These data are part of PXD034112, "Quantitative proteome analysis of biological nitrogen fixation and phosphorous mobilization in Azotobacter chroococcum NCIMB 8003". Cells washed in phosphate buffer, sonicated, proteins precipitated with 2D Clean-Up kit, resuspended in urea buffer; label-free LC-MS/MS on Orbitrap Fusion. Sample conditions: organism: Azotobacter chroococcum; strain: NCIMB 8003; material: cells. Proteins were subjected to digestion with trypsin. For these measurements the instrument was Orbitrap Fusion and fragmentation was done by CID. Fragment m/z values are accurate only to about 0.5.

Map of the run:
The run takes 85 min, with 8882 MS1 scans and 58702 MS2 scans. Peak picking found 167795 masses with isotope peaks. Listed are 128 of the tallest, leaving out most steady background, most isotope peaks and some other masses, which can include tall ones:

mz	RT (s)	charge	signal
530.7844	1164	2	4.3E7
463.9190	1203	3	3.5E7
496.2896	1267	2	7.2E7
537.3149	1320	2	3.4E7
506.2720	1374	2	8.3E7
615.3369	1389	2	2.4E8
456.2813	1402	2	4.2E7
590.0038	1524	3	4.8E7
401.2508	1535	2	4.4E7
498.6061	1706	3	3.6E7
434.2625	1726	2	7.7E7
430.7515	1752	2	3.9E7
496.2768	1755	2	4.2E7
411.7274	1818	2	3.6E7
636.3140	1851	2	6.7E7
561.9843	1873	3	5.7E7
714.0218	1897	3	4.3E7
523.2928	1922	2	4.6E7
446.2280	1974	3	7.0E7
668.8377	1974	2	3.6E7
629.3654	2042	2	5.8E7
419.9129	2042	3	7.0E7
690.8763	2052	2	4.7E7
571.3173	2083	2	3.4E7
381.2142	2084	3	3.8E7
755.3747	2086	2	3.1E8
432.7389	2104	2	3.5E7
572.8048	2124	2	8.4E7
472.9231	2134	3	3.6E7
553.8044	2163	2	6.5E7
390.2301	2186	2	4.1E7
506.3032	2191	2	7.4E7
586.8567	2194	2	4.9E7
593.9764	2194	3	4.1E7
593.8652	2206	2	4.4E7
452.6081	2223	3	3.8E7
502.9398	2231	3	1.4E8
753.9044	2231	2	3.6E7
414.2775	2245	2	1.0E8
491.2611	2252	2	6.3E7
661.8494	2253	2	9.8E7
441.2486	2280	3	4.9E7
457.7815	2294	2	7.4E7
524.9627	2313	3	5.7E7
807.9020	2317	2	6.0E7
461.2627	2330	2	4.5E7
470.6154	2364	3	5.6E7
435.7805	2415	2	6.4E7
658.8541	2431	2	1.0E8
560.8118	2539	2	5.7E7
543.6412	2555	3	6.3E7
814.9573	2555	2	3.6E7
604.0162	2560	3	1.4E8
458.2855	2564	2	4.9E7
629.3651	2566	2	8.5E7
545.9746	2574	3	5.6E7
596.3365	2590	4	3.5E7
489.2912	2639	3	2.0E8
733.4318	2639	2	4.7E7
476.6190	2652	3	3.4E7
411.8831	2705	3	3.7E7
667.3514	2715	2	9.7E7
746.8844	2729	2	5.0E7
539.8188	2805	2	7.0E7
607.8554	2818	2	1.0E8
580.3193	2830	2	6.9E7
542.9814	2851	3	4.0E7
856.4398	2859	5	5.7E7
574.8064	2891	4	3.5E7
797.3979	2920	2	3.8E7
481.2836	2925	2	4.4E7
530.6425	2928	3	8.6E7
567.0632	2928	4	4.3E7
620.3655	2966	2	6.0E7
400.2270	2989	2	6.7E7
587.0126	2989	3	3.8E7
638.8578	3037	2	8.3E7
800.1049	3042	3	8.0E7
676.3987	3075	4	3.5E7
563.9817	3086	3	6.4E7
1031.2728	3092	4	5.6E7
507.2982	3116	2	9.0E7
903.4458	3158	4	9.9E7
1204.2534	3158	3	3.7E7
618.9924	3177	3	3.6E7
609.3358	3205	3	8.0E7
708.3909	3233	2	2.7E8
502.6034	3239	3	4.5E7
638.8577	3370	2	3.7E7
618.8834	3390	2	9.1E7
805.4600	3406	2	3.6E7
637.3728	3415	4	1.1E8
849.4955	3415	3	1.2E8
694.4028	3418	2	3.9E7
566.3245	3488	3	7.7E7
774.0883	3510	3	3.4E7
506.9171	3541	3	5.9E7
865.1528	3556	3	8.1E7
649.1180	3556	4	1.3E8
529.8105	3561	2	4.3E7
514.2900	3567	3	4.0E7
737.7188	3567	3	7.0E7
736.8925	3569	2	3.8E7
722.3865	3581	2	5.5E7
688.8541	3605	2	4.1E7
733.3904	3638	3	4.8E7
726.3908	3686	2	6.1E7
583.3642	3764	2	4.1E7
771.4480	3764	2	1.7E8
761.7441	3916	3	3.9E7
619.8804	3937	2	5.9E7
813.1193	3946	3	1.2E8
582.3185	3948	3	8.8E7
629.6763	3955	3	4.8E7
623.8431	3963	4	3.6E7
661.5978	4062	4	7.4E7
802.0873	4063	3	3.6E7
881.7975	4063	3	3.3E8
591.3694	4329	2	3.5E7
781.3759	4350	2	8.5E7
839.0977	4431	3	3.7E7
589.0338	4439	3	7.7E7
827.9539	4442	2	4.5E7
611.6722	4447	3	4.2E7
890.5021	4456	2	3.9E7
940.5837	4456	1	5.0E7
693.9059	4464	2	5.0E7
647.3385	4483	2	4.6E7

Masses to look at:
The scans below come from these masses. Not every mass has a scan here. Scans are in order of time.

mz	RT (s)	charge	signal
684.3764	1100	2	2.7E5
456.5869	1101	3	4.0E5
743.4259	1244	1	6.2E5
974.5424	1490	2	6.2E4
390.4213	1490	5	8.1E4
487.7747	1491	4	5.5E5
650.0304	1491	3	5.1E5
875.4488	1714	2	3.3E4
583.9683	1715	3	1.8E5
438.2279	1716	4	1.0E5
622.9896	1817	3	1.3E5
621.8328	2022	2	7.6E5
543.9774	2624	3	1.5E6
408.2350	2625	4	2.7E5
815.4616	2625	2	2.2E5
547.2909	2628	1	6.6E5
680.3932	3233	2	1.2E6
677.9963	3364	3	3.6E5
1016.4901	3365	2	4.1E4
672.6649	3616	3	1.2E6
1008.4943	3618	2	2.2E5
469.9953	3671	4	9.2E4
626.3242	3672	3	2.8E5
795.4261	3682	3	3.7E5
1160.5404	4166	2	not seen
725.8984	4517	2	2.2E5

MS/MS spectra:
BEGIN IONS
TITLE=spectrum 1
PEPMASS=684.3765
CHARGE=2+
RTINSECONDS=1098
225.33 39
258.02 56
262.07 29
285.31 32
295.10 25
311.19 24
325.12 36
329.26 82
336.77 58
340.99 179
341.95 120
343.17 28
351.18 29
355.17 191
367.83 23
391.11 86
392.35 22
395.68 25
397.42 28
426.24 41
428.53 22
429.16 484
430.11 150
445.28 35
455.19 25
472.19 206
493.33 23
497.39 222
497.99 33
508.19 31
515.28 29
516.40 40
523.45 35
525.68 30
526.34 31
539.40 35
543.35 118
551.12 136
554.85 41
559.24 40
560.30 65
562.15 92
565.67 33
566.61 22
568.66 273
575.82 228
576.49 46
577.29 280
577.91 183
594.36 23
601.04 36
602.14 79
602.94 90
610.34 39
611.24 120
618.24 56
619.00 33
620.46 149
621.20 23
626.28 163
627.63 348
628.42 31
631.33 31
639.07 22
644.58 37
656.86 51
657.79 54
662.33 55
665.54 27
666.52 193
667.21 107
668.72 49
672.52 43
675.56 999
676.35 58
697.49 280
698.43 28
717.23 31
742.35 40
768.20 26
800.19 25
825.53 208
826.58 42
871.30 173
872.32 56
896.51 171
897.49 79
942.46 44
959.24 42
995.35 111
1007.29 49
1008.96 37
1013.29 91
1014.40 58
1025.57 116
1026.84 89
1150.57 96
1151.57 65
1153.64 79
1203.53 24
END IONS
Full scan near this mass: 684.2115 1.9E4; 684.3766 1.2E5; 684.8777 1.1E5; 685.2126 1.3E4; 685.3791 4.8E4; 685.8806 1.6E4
Assignments: 325.12 b3-H2O, 355.17 y3, 426.24 y4, 455.19 b4-NH3, 472.19 b4, 497.39 y5, 515.28 a5, 526.34 b5-NH3, 543.35 b5, 575.82 b11++, 577.29 y11++, 626.28 y6, 627.63 y12++, 675.56 precursor-H2O++, 697.49 y7, 698.43 y7 iso1, 742.35 b7, 825.53 y8, 826.58 y8 iso1, 871.30 b8, 872.32 b8 iso1, 896.51 y9, 897.49 y9 iso1, 942.46 b9, 1025.57 y10, 1150.57 b11, 1151.57 b11 iso1, 1153.64 y11, 1203.53 b12-H2O
Rank 1: LTQEAKAEAAHAK (prob. 99%)

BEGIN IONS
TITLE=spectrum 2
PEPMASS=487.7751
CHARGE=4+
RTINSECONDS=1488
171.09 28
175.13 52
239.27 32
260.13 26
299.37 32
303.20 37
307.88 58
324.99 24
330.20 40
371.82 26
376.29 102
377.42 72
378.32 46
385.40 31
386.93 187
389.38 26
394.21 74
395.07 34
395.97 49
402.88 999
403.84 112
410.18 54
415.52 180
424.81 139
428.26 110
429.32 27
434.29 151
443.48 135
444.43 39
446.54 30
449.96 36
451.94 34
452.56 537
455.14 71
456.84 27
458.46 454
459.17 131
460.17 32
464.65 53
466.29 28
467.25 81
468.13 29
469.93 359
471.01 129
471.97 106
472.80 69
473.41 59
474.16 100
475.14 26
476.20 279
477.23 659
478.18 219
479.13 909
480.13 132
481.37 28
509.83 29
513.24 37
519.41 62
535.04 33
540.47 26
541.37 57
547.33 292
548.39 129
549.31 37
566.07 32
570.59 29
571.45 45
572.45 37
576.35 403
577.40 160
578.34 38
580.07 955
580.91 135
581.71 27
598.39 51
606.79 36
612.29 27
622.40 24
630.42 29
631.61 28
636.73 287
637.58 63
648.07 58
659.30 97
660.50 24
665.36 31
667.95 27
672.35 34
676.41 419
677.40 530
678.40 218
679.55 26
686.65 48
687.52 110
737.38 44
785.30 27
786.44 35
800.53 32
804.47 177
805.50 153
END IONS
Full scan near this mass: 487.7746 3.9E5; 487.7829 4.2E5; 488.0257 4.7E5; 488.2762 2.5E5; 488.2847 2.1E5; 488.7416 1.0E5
Assignments: 175.13 y1, 330.20 b4, 376.29 y3, 424.81 b11+++, 458.46 b5 or b12+++, 459.17 y4-H2O, 460.17 y4-H2O iso1, 477.23 y4, 478.18 y4 iso1, 576.35 y5, 577.40 y5 iso1, 580.07 b10++, 636.73 b11++, 677.40 y6, 678.40 y6 iso1
Rank 1: GGSKKRPFYHLTVTNSR (prob. 99%)

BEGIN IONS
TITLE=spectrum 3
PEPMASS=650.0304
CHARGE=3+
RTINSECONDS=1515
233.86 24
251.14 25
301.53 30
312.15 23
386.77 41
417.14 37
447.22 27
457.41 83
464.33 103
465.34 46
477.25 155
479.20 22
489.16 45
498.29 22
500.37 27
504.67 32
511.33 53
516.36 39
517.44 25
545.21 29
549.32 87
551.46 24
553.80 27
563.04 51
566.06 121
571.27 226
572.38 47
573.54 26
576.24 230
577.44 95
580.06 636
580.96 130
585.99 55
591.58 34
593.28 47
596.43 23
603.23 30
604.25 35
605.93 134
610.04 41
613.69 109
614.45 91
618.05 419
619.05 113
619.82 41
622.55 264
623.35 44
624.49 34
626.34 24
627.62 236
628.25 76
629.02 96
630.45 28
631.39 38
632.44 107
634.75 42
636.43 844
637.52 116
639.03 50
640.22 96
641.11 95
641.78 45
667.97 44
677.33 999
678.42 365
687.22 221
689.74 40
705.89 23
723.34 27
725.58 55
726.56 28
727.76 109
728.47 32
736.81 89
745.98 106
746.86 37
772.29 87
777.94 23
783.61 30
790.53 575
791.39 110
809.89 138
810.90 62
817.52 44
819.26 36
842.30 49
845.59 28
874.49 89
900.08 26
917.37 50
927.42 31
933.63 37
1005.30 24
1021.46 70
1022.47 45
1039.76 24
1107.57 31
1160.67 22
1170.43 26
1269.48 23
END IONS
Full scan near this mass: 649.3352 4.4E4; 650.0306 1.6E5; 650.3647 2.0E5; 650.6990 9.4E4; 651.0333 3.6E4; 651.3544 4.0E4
Same neutral mass as scan 2, at another charge and at about the same time. Shared peaks include scan 2's b10++, b11++, y4, y5 and y6.
Assignments: 312.15 b4-H2O, 464.33 y8++, 477.25 y4, 511.33 b9++, 571.27 b10-NH3++ or b10-H2O++, 576.24 y5, 580.06 b10++, 627.62 b11-H2O++, 636.43 b11++, 667.97 y11++, 677.33 y6, 678.42 y6 iso1, 687.22 b12++, 736.81 b13++ or y12-H2O++, 745.98 y12++, 772.29 y7-H2O, 790.53 y7, 791.39 y7 iso1, 809.89 y13++, 874.49 y14++, 927.42 y8, 1021.46 b9, 1022.47 b9 iso1
Rank 1: GGSKKRPFYHLTVTNSR (prob. 99%)

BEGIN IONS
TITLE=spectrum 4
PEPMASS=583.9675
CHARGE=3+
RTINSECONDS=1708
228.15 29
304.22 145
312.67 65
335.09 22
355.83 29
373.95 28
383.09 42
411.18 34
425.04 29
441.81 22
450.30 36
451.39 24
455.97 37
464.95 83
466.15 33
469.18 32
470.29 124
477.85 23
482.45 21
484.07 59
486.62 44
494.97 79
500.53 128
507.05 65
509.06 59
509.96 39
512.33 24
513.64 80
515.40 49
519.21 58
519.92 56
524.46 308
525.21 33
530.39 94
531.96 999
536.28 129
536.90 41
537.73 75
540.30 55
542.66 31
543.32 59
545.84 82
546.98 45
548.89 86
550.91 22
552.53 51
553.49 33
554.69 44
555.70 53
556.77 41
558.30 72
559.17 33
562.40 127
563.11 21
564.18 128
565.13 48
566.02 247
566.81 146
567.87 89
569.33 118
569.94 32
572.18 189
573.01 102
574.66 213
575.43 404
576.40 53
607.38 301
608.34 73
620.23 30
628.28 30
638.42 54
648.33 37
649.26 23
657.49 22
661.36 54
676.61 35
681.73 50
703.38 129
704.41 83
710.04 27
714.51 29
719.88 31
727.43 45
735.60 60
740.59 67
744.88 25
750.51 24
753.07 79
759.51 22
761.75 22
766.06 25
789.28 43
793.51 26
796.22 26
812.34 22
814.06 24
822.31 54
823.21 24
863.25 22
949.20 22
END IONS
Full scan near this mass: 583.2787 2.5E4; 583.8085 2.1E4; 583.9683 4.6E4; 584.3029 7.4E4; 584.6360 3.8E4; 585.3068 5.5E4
Assignments: 304.22 y5++, 411.18 y3, 464.95 b8++, 524.46 y10++, 572.18 b11++, 607.38 y5, 608.34 y5 iso1, 703.38 b6
Rank 1: YSHTVDPQSGAPVVHR (prob. 99%)

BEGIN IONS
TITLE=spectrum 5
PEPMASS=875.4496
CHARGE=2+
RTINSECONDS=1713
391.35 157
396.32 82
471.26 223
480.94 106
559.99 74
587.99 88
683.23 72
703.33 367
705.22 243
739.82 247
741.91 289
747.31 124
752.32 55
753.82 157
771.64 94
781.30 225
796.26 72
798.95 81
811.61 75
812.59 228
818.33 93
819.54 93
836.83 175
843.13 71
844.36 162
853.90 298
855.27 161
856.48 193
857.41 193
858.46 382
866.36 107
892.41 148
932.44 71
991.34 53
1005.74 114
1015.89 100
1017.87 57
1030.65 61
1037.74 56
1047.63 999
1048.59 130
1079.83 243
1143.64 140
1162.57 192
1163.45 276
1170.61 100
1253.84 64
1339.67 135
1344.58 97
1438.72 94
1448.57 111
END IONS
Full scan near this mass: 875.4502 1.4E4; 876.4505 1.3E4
Assignments: 471.26 b4-H2O, 703.33 b6, 866.36 precursor-H2O++, 932.44 y9-H2O, 1030.65 y10-NH3, 1047.63 y10, 1048.59 y10 iso1, 1143.64 b11, 1162.57 y11, 1339.67 b13, 1438.72 b14
Rank 1: YSHTVDPQSGAPVVHR (prob. 90%)

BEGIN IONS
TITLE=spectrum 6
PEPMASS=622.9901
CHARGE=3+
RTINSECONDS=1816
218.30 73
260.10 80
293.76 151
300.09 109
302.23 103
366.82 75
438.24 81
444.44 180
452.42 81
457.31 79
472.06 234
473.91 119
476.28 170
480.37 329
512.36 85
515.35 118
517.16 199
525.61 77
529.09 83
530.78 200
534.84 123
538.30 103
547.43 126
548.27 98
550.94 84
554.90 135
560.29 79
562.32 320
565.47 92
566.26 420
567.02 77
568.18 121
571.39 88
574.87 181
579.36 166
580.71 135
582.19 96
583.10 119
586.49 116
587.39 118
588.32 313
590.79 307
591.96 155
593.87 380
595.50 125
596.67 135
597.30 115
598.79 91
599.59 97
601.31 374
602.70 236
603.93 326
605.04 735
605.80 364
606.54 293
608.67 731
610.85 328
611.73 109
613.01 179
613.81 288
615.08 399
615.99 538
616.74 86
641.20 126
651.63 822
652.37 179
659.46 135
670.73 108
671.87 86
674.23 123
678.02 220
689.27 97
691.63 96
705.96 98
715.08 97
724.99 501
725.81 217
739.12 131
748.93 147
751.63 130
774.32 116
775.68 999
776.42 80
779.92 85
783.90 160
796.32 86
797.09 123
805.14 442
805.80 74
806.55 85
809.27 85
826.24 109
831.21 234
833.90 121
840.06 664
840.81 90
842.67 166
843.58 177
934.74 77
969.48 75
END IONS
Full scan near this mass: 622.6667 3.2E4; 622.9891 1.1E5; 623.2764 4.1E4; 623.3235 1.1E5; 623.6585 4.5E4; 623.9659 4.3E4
Assignments: 300.09 b3-H2O, 366.82 y6++, 480.37 y8++, 566.26 b5 or y10++, 615.99 y11++, 651.63 y12++, 724.99 y13++, 775.68 y14++, 840.06 y15++
Rank 1: STETFAVGDKVETRGNR (prob. 95%)

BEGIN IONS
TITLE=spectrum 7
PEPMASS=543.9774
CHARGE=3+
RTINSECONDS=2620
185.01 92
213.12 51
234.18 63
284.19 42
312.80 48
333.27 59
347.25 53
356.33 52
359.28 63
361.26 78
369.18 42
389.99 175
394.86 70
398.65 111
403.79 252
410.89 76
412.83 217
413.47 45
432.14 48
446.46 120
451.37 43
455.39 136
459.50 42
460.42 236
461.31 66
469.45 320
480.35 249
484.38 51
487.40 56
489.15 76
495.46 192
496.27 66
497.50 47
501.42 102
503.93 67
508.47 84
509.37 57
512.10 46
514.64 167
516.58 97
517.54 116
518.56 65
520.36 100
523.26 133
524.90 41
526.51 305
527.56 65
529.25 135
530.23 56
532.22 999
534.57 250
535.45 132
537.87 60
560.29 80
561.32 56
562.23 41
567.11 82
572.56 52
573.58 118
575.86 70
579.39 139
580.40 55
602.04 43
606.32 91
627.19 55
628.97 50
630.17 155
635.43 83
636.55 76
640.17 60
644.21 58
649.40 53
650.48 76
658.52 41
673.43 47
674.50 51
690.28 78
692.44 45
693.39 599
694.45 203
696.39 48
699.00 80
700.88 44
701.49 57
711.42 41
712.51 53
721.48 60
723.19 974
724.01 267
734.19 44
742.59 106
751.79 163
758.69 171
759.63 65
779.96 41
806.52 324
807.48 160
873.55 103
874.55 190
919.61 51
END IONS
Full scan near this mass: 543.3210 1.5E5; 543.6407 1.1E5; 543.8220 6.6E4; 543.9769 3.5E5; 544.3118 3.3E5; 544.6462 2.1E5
Assignments: 234.18 y2, 333.27 y3, 359.28 b4, 403.79 y7++ or b8-H2O++, 412.83 b8++, 460.42 y8++ or b9-H2O++, 469.45 b9++, 480.35 y4, 487.40 b5, 501.42 y13+++, 517.54 b10-H2O++, 526.51 b10++, 579.39 y5, 580.40 y5 iso1, 606.32 b6-H2O, 693.39 y6, 694.45 y6 iso1, 699.00 b13++, 711.42 b7, 742.59 b14++ or y13-H2O++, 751.79 y13++, 806.52 y7, 807.48 y7 iso1
Rank 1: AGTEKHSLLNVFVSK (prob. 99%)

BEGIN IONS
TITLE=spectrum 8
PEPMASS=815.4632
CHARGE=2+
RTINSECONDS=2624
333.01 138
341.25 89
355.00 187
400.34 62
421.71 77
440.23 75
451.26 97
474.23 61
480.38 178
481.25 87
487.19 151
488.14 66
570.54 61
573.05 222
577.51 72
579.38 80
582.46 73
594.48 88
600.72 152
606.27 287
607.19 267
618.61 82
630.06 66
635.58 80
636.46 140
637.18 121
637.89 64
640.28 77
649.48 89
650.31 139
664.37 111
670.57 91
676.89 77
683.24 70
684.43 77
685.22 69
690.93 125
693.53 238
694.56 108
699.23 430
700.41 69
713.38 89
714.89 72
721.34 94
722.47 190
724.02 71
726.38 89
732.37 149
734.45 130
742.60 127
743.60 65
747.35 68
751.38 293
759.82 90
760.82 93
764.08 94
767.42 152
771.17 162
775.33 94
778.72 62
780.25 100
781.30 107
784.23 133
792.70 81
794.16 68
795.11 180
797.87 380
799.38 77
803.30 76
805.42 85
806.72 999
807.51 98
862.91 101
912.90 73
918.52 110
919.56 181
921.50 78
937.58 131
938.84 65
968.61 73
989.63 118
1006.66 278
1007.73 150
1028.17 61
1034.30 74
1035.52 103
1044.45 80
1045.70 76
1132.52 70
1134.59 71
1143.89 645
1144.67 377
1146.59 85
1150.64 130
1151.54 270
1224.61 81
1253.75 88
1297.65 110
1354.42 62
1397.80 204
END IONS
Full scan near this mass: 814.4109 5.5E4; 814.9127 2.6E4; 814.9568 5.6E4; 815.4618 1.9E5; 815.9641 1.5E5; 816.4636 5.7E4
Same neutral mass as scan 7, in a different charge state and at about the same time. The peaks in common include that scan's b5, b13++, y4, y5 and y6.
Assignments: 341.25 b4-H2O, 480.38 y4, 487.19 b5, 488.14 b5 iso1, 579.38 y5, 606.27 b6-H2O, 636.46 y11++, 693.53 y6, 694.56 y6 iso1, 699.23 b13++, 780.25 y14++, 919.56 y8 or b9-H2O, 937.58 b9, 989.63 y9-NH3, 1006.66 y9, 1007.73 y9 iso1, 1143.89 y10, 1150.64 b11, 1297.65 b12
Rank 1: AGTEKHSLLNVFVSK (prob. 99%)

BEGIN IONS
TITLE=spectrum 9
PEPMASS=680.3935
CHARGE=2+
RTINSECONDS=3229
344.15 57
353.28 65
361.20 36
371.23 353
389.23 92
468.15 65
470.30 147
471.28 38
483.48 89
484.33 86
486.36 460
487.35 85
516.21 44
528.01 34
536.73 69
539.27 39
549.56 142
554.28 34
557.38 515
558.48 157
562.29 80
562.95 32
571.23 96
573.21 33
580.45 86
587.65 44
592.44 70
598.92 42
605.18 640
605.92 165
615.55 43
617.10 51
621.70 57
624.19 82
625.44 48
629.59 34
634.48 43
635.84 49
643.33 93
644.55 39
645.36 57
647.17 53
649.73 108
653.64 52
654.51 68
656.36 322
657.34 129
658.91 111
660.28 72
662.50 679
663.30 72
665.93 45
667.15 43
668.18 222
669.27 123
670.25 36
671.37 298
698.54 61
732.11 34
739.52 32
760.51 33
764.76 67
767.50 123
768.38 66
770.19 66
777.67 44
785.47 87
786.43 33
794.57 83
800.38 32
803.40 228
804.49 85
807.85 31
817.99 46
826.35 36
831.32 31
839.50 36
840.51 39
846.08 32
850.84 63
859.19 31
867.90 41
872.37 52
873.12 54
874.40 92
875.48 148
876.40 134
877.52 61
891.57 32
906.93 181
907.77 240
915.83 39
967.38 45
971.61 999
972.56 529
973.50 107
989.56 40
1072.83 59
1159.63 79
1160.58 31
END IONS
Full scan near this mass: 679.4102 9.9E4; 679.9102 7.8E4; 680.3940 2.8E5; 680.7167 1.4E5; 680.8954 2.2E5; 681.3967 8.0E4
Assignments: 361.20 a4, 371.23 b4-H2O, 389.23 b4, 470.30 y4, 471.28 y4 iso1, 486.36 b5, 487.35 b5 iso1, 557.38 y5 or b6, 580.45 y11++, 624.19 y12++, 656.36 y6, 657.34 y6 iso1, 671.37 precursor-H2O++, 785.47 b8-H2O or y7-H2O, 803.40 y7 or b8, 872.37 b9-H2O, 874.40 y8, 971.61 y9, 972.56 y9 iso1, 1159.63 y11, 1160.58 y11 iso1
Rank 1: ISSTPAFVSPVVR (prob. 95%)

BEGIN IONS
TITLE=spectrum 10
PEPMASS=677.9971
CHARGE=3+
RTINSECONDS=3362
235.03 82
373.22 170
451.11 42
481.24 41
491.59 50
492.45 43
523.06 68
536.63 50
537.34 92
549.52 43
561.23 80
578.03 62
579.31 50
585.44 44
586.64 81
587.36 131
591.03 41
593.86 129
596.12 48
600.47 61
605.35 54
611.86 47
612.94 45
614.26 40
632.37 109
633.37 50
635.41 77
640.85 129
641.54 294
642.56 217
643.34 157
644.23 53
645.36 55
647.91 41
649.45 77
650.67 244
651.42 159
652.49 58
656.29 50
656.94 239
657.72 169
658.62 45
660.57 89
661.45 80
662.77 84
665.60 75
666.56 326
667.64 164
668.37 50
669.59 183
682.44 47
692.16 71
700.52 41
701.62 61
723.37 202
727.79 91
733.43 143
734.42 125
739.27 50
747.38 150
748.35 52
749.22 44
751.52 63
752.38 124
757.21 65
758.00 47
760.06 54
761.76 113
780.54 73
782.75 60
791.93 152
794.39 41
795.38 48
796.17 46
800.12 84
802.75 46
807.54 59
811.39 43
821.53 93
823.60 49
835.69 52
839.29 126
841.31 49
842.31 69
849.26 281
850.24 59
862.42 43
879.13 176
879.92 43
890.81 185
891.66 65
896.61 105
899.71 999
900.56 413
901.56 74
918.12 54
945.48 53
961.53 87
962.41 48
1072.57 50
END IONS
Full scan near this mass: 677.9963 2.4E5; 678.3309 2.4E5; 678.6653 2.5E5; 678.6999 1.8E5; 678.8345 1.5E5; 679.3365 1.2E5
Assignments: 235.03 b2, 373.22 y3, 451.11 b4, 561.23 b5-H2O, 579.31 b5, 682.44 y6, 727.79 y12++, 821.53 b14-H2O++, 849.26 y14++, 879.13 b15++, 899.71 y15++
Rank 1: SM(+15.99)TDQAVWDHYPIVPEK (prob. 99%)

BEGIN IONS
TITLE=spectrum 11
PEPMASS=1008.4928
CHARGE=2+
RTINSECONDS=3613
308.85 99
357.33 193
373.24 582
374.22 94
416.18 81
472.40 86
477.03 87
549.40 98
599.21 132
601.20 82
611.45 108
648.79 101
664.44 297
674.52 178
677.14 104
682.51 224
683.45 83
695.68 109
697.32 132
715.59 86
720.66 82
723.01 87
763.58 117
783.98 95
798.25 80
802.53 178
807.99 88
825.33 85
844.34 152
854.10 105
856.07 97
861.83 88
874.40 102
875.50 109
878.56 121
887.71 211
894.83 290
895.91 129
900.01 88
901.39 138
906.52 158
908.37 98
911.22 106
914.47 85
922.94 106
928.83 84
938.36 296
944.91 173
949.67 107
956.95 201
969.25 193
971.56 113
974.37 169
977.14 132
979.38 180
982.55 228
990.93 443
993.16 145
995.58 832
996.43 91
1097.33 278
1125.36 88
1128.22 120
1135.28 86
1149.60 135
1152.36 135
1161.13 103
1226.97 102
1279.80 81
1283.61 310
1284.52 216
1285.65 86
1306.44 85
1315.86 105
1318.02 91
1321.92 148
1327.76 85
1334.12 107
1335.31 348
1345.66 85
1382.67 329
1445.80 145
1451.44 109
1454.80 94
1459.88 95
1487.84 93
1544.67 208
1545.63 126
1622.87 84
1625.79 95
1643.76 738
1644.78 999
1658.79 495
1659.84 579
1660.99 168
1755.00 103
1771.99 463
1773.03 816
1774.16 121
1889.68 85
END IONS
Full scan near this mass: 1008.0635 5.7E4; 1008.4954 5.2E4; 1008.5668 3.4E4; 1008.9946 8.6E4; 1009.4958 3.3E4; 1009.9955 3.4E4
Assignments: 373.24 y3, 374.22 y3 iso1, 472.40 y4, 549.40 y9++, 664.44 y6-H2O, 682.51 y6, 683.45 y6 iso1, 901.39 b8-H2O, 982.55 y8, 1283.61 y10, 1284.52 y10 iso1, 1382.67 y11, 1544.67 b13, 1545.63 b13 iso1, 1625.79 b14-H2O, 1643.76 b14
Rank 1: SMTDQAVWDHYPIVPEK (prob. 90%)

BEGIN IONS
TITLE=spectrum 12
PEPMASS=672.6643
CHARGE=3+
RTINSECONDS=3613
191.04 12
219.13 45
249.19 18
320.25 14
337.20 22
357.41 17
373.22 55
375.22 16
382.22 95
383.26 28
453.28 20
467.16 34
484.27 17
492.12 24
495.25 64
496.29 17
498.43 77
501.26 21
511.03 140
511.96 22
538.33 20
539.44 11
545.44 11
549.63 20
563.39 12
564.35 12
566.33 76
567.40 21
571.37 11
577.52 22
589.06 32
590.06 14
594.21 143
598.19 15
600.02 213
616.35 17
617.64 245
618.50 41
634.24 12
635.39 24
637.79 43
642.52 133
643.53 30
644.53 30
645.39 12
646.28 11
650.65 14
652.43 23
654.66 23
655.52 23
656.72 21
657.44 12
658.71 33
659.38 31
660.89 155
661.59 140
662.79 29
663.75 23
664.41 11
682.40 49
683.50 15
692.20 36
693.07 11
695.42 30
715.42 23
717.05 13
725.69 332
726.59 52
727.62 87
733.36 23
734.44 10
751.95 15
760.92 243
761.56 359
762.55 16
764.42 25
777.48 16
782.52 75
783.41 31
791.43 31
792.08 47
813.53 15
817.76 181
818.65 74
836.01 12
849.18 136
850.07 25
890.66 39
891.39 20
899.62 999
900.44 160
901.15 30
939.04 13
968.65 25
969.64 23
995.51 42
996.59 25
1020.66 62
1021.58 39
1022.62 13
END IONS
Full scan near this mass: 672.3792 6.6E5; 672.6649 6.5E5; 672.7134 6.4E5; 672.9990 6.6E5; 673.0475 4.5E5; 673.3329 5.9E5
Compared with scan 10, this peptide measures about 16.00 Da lighter. The peaks in common include that scan's y3, y6, y12++, y14++ and y15++. Shifted by that mass: that scan's b2 to 219.13.
Assignments: 219.13 b2, 373.22 y3, 594.21 y15-H2O+++, 600.02 y15+++, 642.52 y10++, 682.40 y6, 683.50 y6 iso1, 727.62 y12++, 733.36 b7, 734.44 b7 iso1, 791.43 y13++, 849.18 y14++, 899.62 y15++
Rank 1: SMTDQAVWDHYPIVPEK (prob. 99%)

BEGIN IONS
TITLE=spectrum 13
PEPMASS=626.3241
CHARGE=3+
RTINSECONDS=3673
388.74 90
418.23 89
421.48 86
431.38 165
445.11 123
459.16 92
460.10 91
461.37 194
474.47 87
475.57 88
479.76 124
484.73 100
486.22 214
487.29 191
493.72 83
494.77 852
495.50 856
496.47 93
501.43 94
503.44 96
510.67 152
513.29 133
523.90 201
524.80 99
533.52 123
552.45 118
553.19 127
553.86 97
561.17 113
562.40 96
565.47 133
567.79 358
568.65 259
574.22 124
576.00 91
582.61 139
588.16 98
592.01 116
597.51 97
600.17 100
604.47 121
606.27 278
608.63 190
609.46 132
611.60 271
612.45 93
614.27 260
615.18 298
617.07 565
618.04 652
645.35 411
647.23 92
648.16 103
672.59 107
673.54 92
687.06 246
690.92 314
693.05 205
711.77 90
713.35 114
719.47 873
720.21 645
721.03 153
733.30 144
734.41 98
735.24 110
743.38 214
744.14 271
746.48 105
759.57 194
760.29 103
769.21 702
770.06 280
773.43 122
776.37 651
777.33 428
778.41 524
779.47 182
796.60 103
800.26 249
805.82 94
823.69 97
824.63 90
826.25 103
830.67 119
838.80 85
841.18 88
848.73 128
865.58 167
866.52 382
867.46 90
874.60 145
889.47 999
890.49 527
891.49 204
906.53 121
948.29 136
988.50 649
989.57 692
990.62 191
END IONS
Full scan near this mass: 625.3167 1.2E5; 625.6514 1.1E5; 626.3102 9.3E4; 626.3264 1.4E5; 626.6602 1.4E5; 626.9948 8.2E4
Assignments: 493.72 b8++, 494.77 y8++, 503.44 y4, 513.29 b4-NH3, 617.07 y10++, 645.35 b5, 776.37 b6, 778.41 y6, 779.47 y6 iso1, 889.47 b7, 890.49 b7 iso1, 988.50 y8
Rank 1: MRLEDMLPIC(+57.02)DKLDK (prob. 95%)

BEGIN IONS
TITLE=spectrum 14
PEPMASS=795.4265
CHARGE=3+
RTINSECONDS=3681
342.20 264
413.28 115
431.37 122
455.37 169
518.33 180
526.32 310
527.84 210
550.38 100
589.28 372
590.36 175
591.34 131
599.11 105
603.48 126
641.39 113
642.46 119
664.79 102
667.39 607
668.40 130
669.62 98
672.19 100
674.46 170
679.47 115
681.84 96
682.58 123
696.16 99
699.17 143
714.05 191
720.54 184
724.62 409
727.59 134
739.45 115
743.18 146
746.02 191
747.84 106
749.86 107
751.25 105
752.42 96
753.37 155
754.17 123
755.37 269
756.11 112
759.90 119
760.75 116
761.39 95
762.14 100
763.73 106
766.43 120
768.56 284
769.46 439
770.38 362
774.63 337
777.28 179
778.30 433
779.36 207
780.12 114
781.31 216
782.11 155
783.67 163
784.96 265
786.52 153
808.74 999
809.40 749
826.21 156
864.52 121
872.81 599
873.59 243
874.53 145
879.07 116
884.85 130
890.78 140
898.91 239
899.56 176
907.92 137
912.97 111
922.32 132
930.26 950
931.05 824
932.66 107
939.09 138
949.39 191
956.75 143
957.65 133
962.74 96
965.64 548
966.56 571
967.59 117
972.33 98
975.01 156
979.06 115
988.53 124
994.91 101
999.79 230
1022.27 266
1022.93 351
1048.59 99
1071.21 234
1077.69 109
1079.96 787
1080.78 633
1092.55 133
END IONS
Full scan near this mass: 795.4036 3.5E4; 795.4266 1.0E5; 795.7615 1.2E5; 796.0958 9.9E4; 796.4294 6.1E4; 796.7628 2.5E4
Assignments: 342.20 b3, 431.37 y4, 455.37 b4, 518.33 y5, 526.32 b5, 589.28 y6, 590.36 y6 iso1, 641.39 b6, 724.62 y13++, 759.90 y14++, 769.46 b7, 808.74 y15++, 872.81 y16++, 930.26 y17++, 949.39 y9, 965.64 y18++, 1022.27 y19++, 1048.59 y10, 1079.96 y20++
Rank 1: LLDLADQPADQRVFNVASGQAR (prob. 99%)

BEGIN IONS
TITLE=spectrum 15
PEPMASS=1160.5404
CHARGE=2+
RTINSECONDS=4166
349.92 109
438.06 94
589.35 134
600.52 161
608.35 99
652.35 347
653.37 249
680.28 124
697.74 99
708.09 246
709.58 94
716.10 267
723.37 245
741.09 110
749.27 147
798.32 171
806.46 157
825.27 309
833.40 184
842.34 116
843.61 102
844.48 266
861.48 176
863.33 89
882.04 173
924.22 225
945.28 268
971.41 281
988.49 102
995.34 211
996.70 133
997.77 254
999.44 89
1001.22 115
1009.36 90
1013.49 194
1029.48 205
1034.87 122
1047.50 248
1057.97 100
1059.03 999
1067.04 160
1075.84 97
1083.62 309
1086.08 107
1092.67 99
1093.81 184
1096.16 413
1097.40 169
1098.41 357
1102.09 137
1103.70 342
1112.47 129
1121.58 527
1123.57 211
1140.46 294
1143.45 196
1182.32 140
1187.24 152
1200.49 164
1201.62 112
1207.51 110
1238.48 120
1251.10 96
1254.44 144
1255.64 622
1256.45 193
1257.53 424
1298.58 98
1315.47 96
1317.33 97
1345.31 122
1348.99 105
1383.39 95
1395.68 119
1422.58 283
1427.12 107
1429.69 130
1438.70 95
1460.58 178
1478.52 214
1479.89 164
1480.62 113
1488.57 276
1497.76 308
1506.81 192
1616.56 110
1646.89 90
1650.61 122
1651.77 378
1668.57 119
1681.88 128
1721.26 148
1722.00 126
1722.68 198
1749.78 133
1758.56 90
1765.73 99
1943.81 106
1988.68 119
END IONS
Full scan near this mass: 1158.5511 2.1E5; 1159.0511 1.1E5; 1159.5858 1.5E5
Assignments: 652.35 y6, 723.37 y7, 806.46 y8-H2O, 825.27 b8-NH3, 842.34 b8, 971.41 y9, 988.49 b9-NH3, 1143.45 y11, 1200.49 y12, 1201.62 y12 iso1, 1315.47 y13, 1460.58 y14-H2O, 1478.52 y14, 1650.61 b16-H2O, 1668.57 b16, 1765.73 b17
Rank 1: AGSVWVNQYDGGDM(+15.99)TAPFGGFK (prob. 99%)

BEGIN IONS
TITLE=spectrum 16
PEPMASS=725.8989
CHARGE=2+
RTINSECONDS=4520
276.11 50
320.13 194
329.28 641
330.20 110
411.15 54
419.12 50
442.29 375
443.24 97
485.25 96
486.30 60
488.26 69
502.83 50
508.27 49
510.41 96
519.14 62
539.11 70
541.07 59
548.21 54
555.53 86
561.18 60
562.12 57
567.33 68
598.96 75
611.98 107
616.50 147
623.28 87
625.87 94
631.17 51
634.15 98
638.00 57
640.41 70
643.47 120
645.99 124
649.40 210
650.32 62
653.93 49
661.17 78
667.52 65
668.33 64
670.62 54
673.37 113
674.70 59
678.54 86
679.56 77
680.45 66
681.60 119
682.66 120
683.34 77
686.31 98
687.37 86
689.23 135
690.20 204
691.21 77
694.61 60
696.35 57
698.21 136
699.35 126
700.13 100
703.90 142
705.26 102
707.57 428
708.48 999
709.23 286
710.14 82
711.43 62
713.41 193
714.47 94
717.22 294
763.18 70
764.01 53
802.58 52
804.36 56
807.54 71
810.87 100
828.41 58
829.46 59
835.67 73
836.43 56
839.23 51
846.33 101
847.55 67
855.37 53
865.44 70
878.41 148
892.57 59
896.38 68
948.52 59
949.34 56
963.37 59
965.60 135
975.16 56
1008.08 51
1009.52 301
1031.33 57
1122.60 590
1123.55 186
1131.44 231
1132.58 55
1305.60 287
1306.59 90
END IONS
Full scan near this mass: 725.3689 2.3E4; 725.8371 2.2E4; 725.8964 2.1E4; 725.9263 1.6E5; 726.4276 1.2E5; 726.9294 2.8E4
Assignments: no assignments
Rank 1: unassigned

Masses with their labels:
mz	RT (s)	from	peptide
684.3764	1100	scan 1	LTQEAKAEAAHAK
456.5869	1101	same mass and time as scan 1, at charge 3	LTQEAKAEAAHAK
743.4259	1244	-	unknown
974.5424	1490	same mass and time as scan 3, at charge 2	GGSKKRPFYHLTVTNSR
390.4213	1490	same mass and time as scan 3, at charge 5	GGSKKRPFYHLTVTNSR
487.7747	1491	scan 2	GGSKKRPFYHLTVTNSR
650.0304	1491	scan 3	GGSKKRPFYHLTVTNSR
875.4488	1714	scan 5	YSHTVDPQSGAPVVHR
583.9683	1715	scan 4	YSHTVDPQSGAPVVHR
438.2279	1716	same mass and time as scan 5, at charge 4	YSHTVDPQSGAPVVHR
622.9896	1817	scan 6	STETFAVGDKVETRGNR
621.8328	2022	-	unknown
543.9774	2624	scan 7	AGTEKHSLLNVFVSK
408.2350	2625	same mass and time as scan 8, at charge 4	AGTEKHSLLNVFVSK
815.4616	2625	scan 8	AGTEKHSLLNVFVSK
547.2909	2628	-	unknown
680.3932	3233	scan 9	ISSTPAFVSPVVR
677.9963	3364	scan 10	SM(+15.99)TDQAVWDHYPIVPEK
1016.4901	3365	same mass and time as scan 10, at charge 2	SM(+15.99)TDQAVWDHYPIVPEK
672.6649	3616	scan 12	SMTDQAVWDHYPIVPEK
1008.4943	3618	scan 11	SMTDQAVWDHYPIVPEK
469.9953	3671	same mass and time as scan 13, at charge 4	MRLEDMLPIC(+57.02)DKLDK
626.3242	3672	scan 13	MRLEDMLPIC(+57.02)DKLDK
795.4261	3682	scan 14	LLDLADQPADQRVFNVASGQAR
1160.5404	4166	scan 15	AGSVWVNQYDGGDM(+15.99)TAPFGGFK
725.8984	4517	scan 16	unknown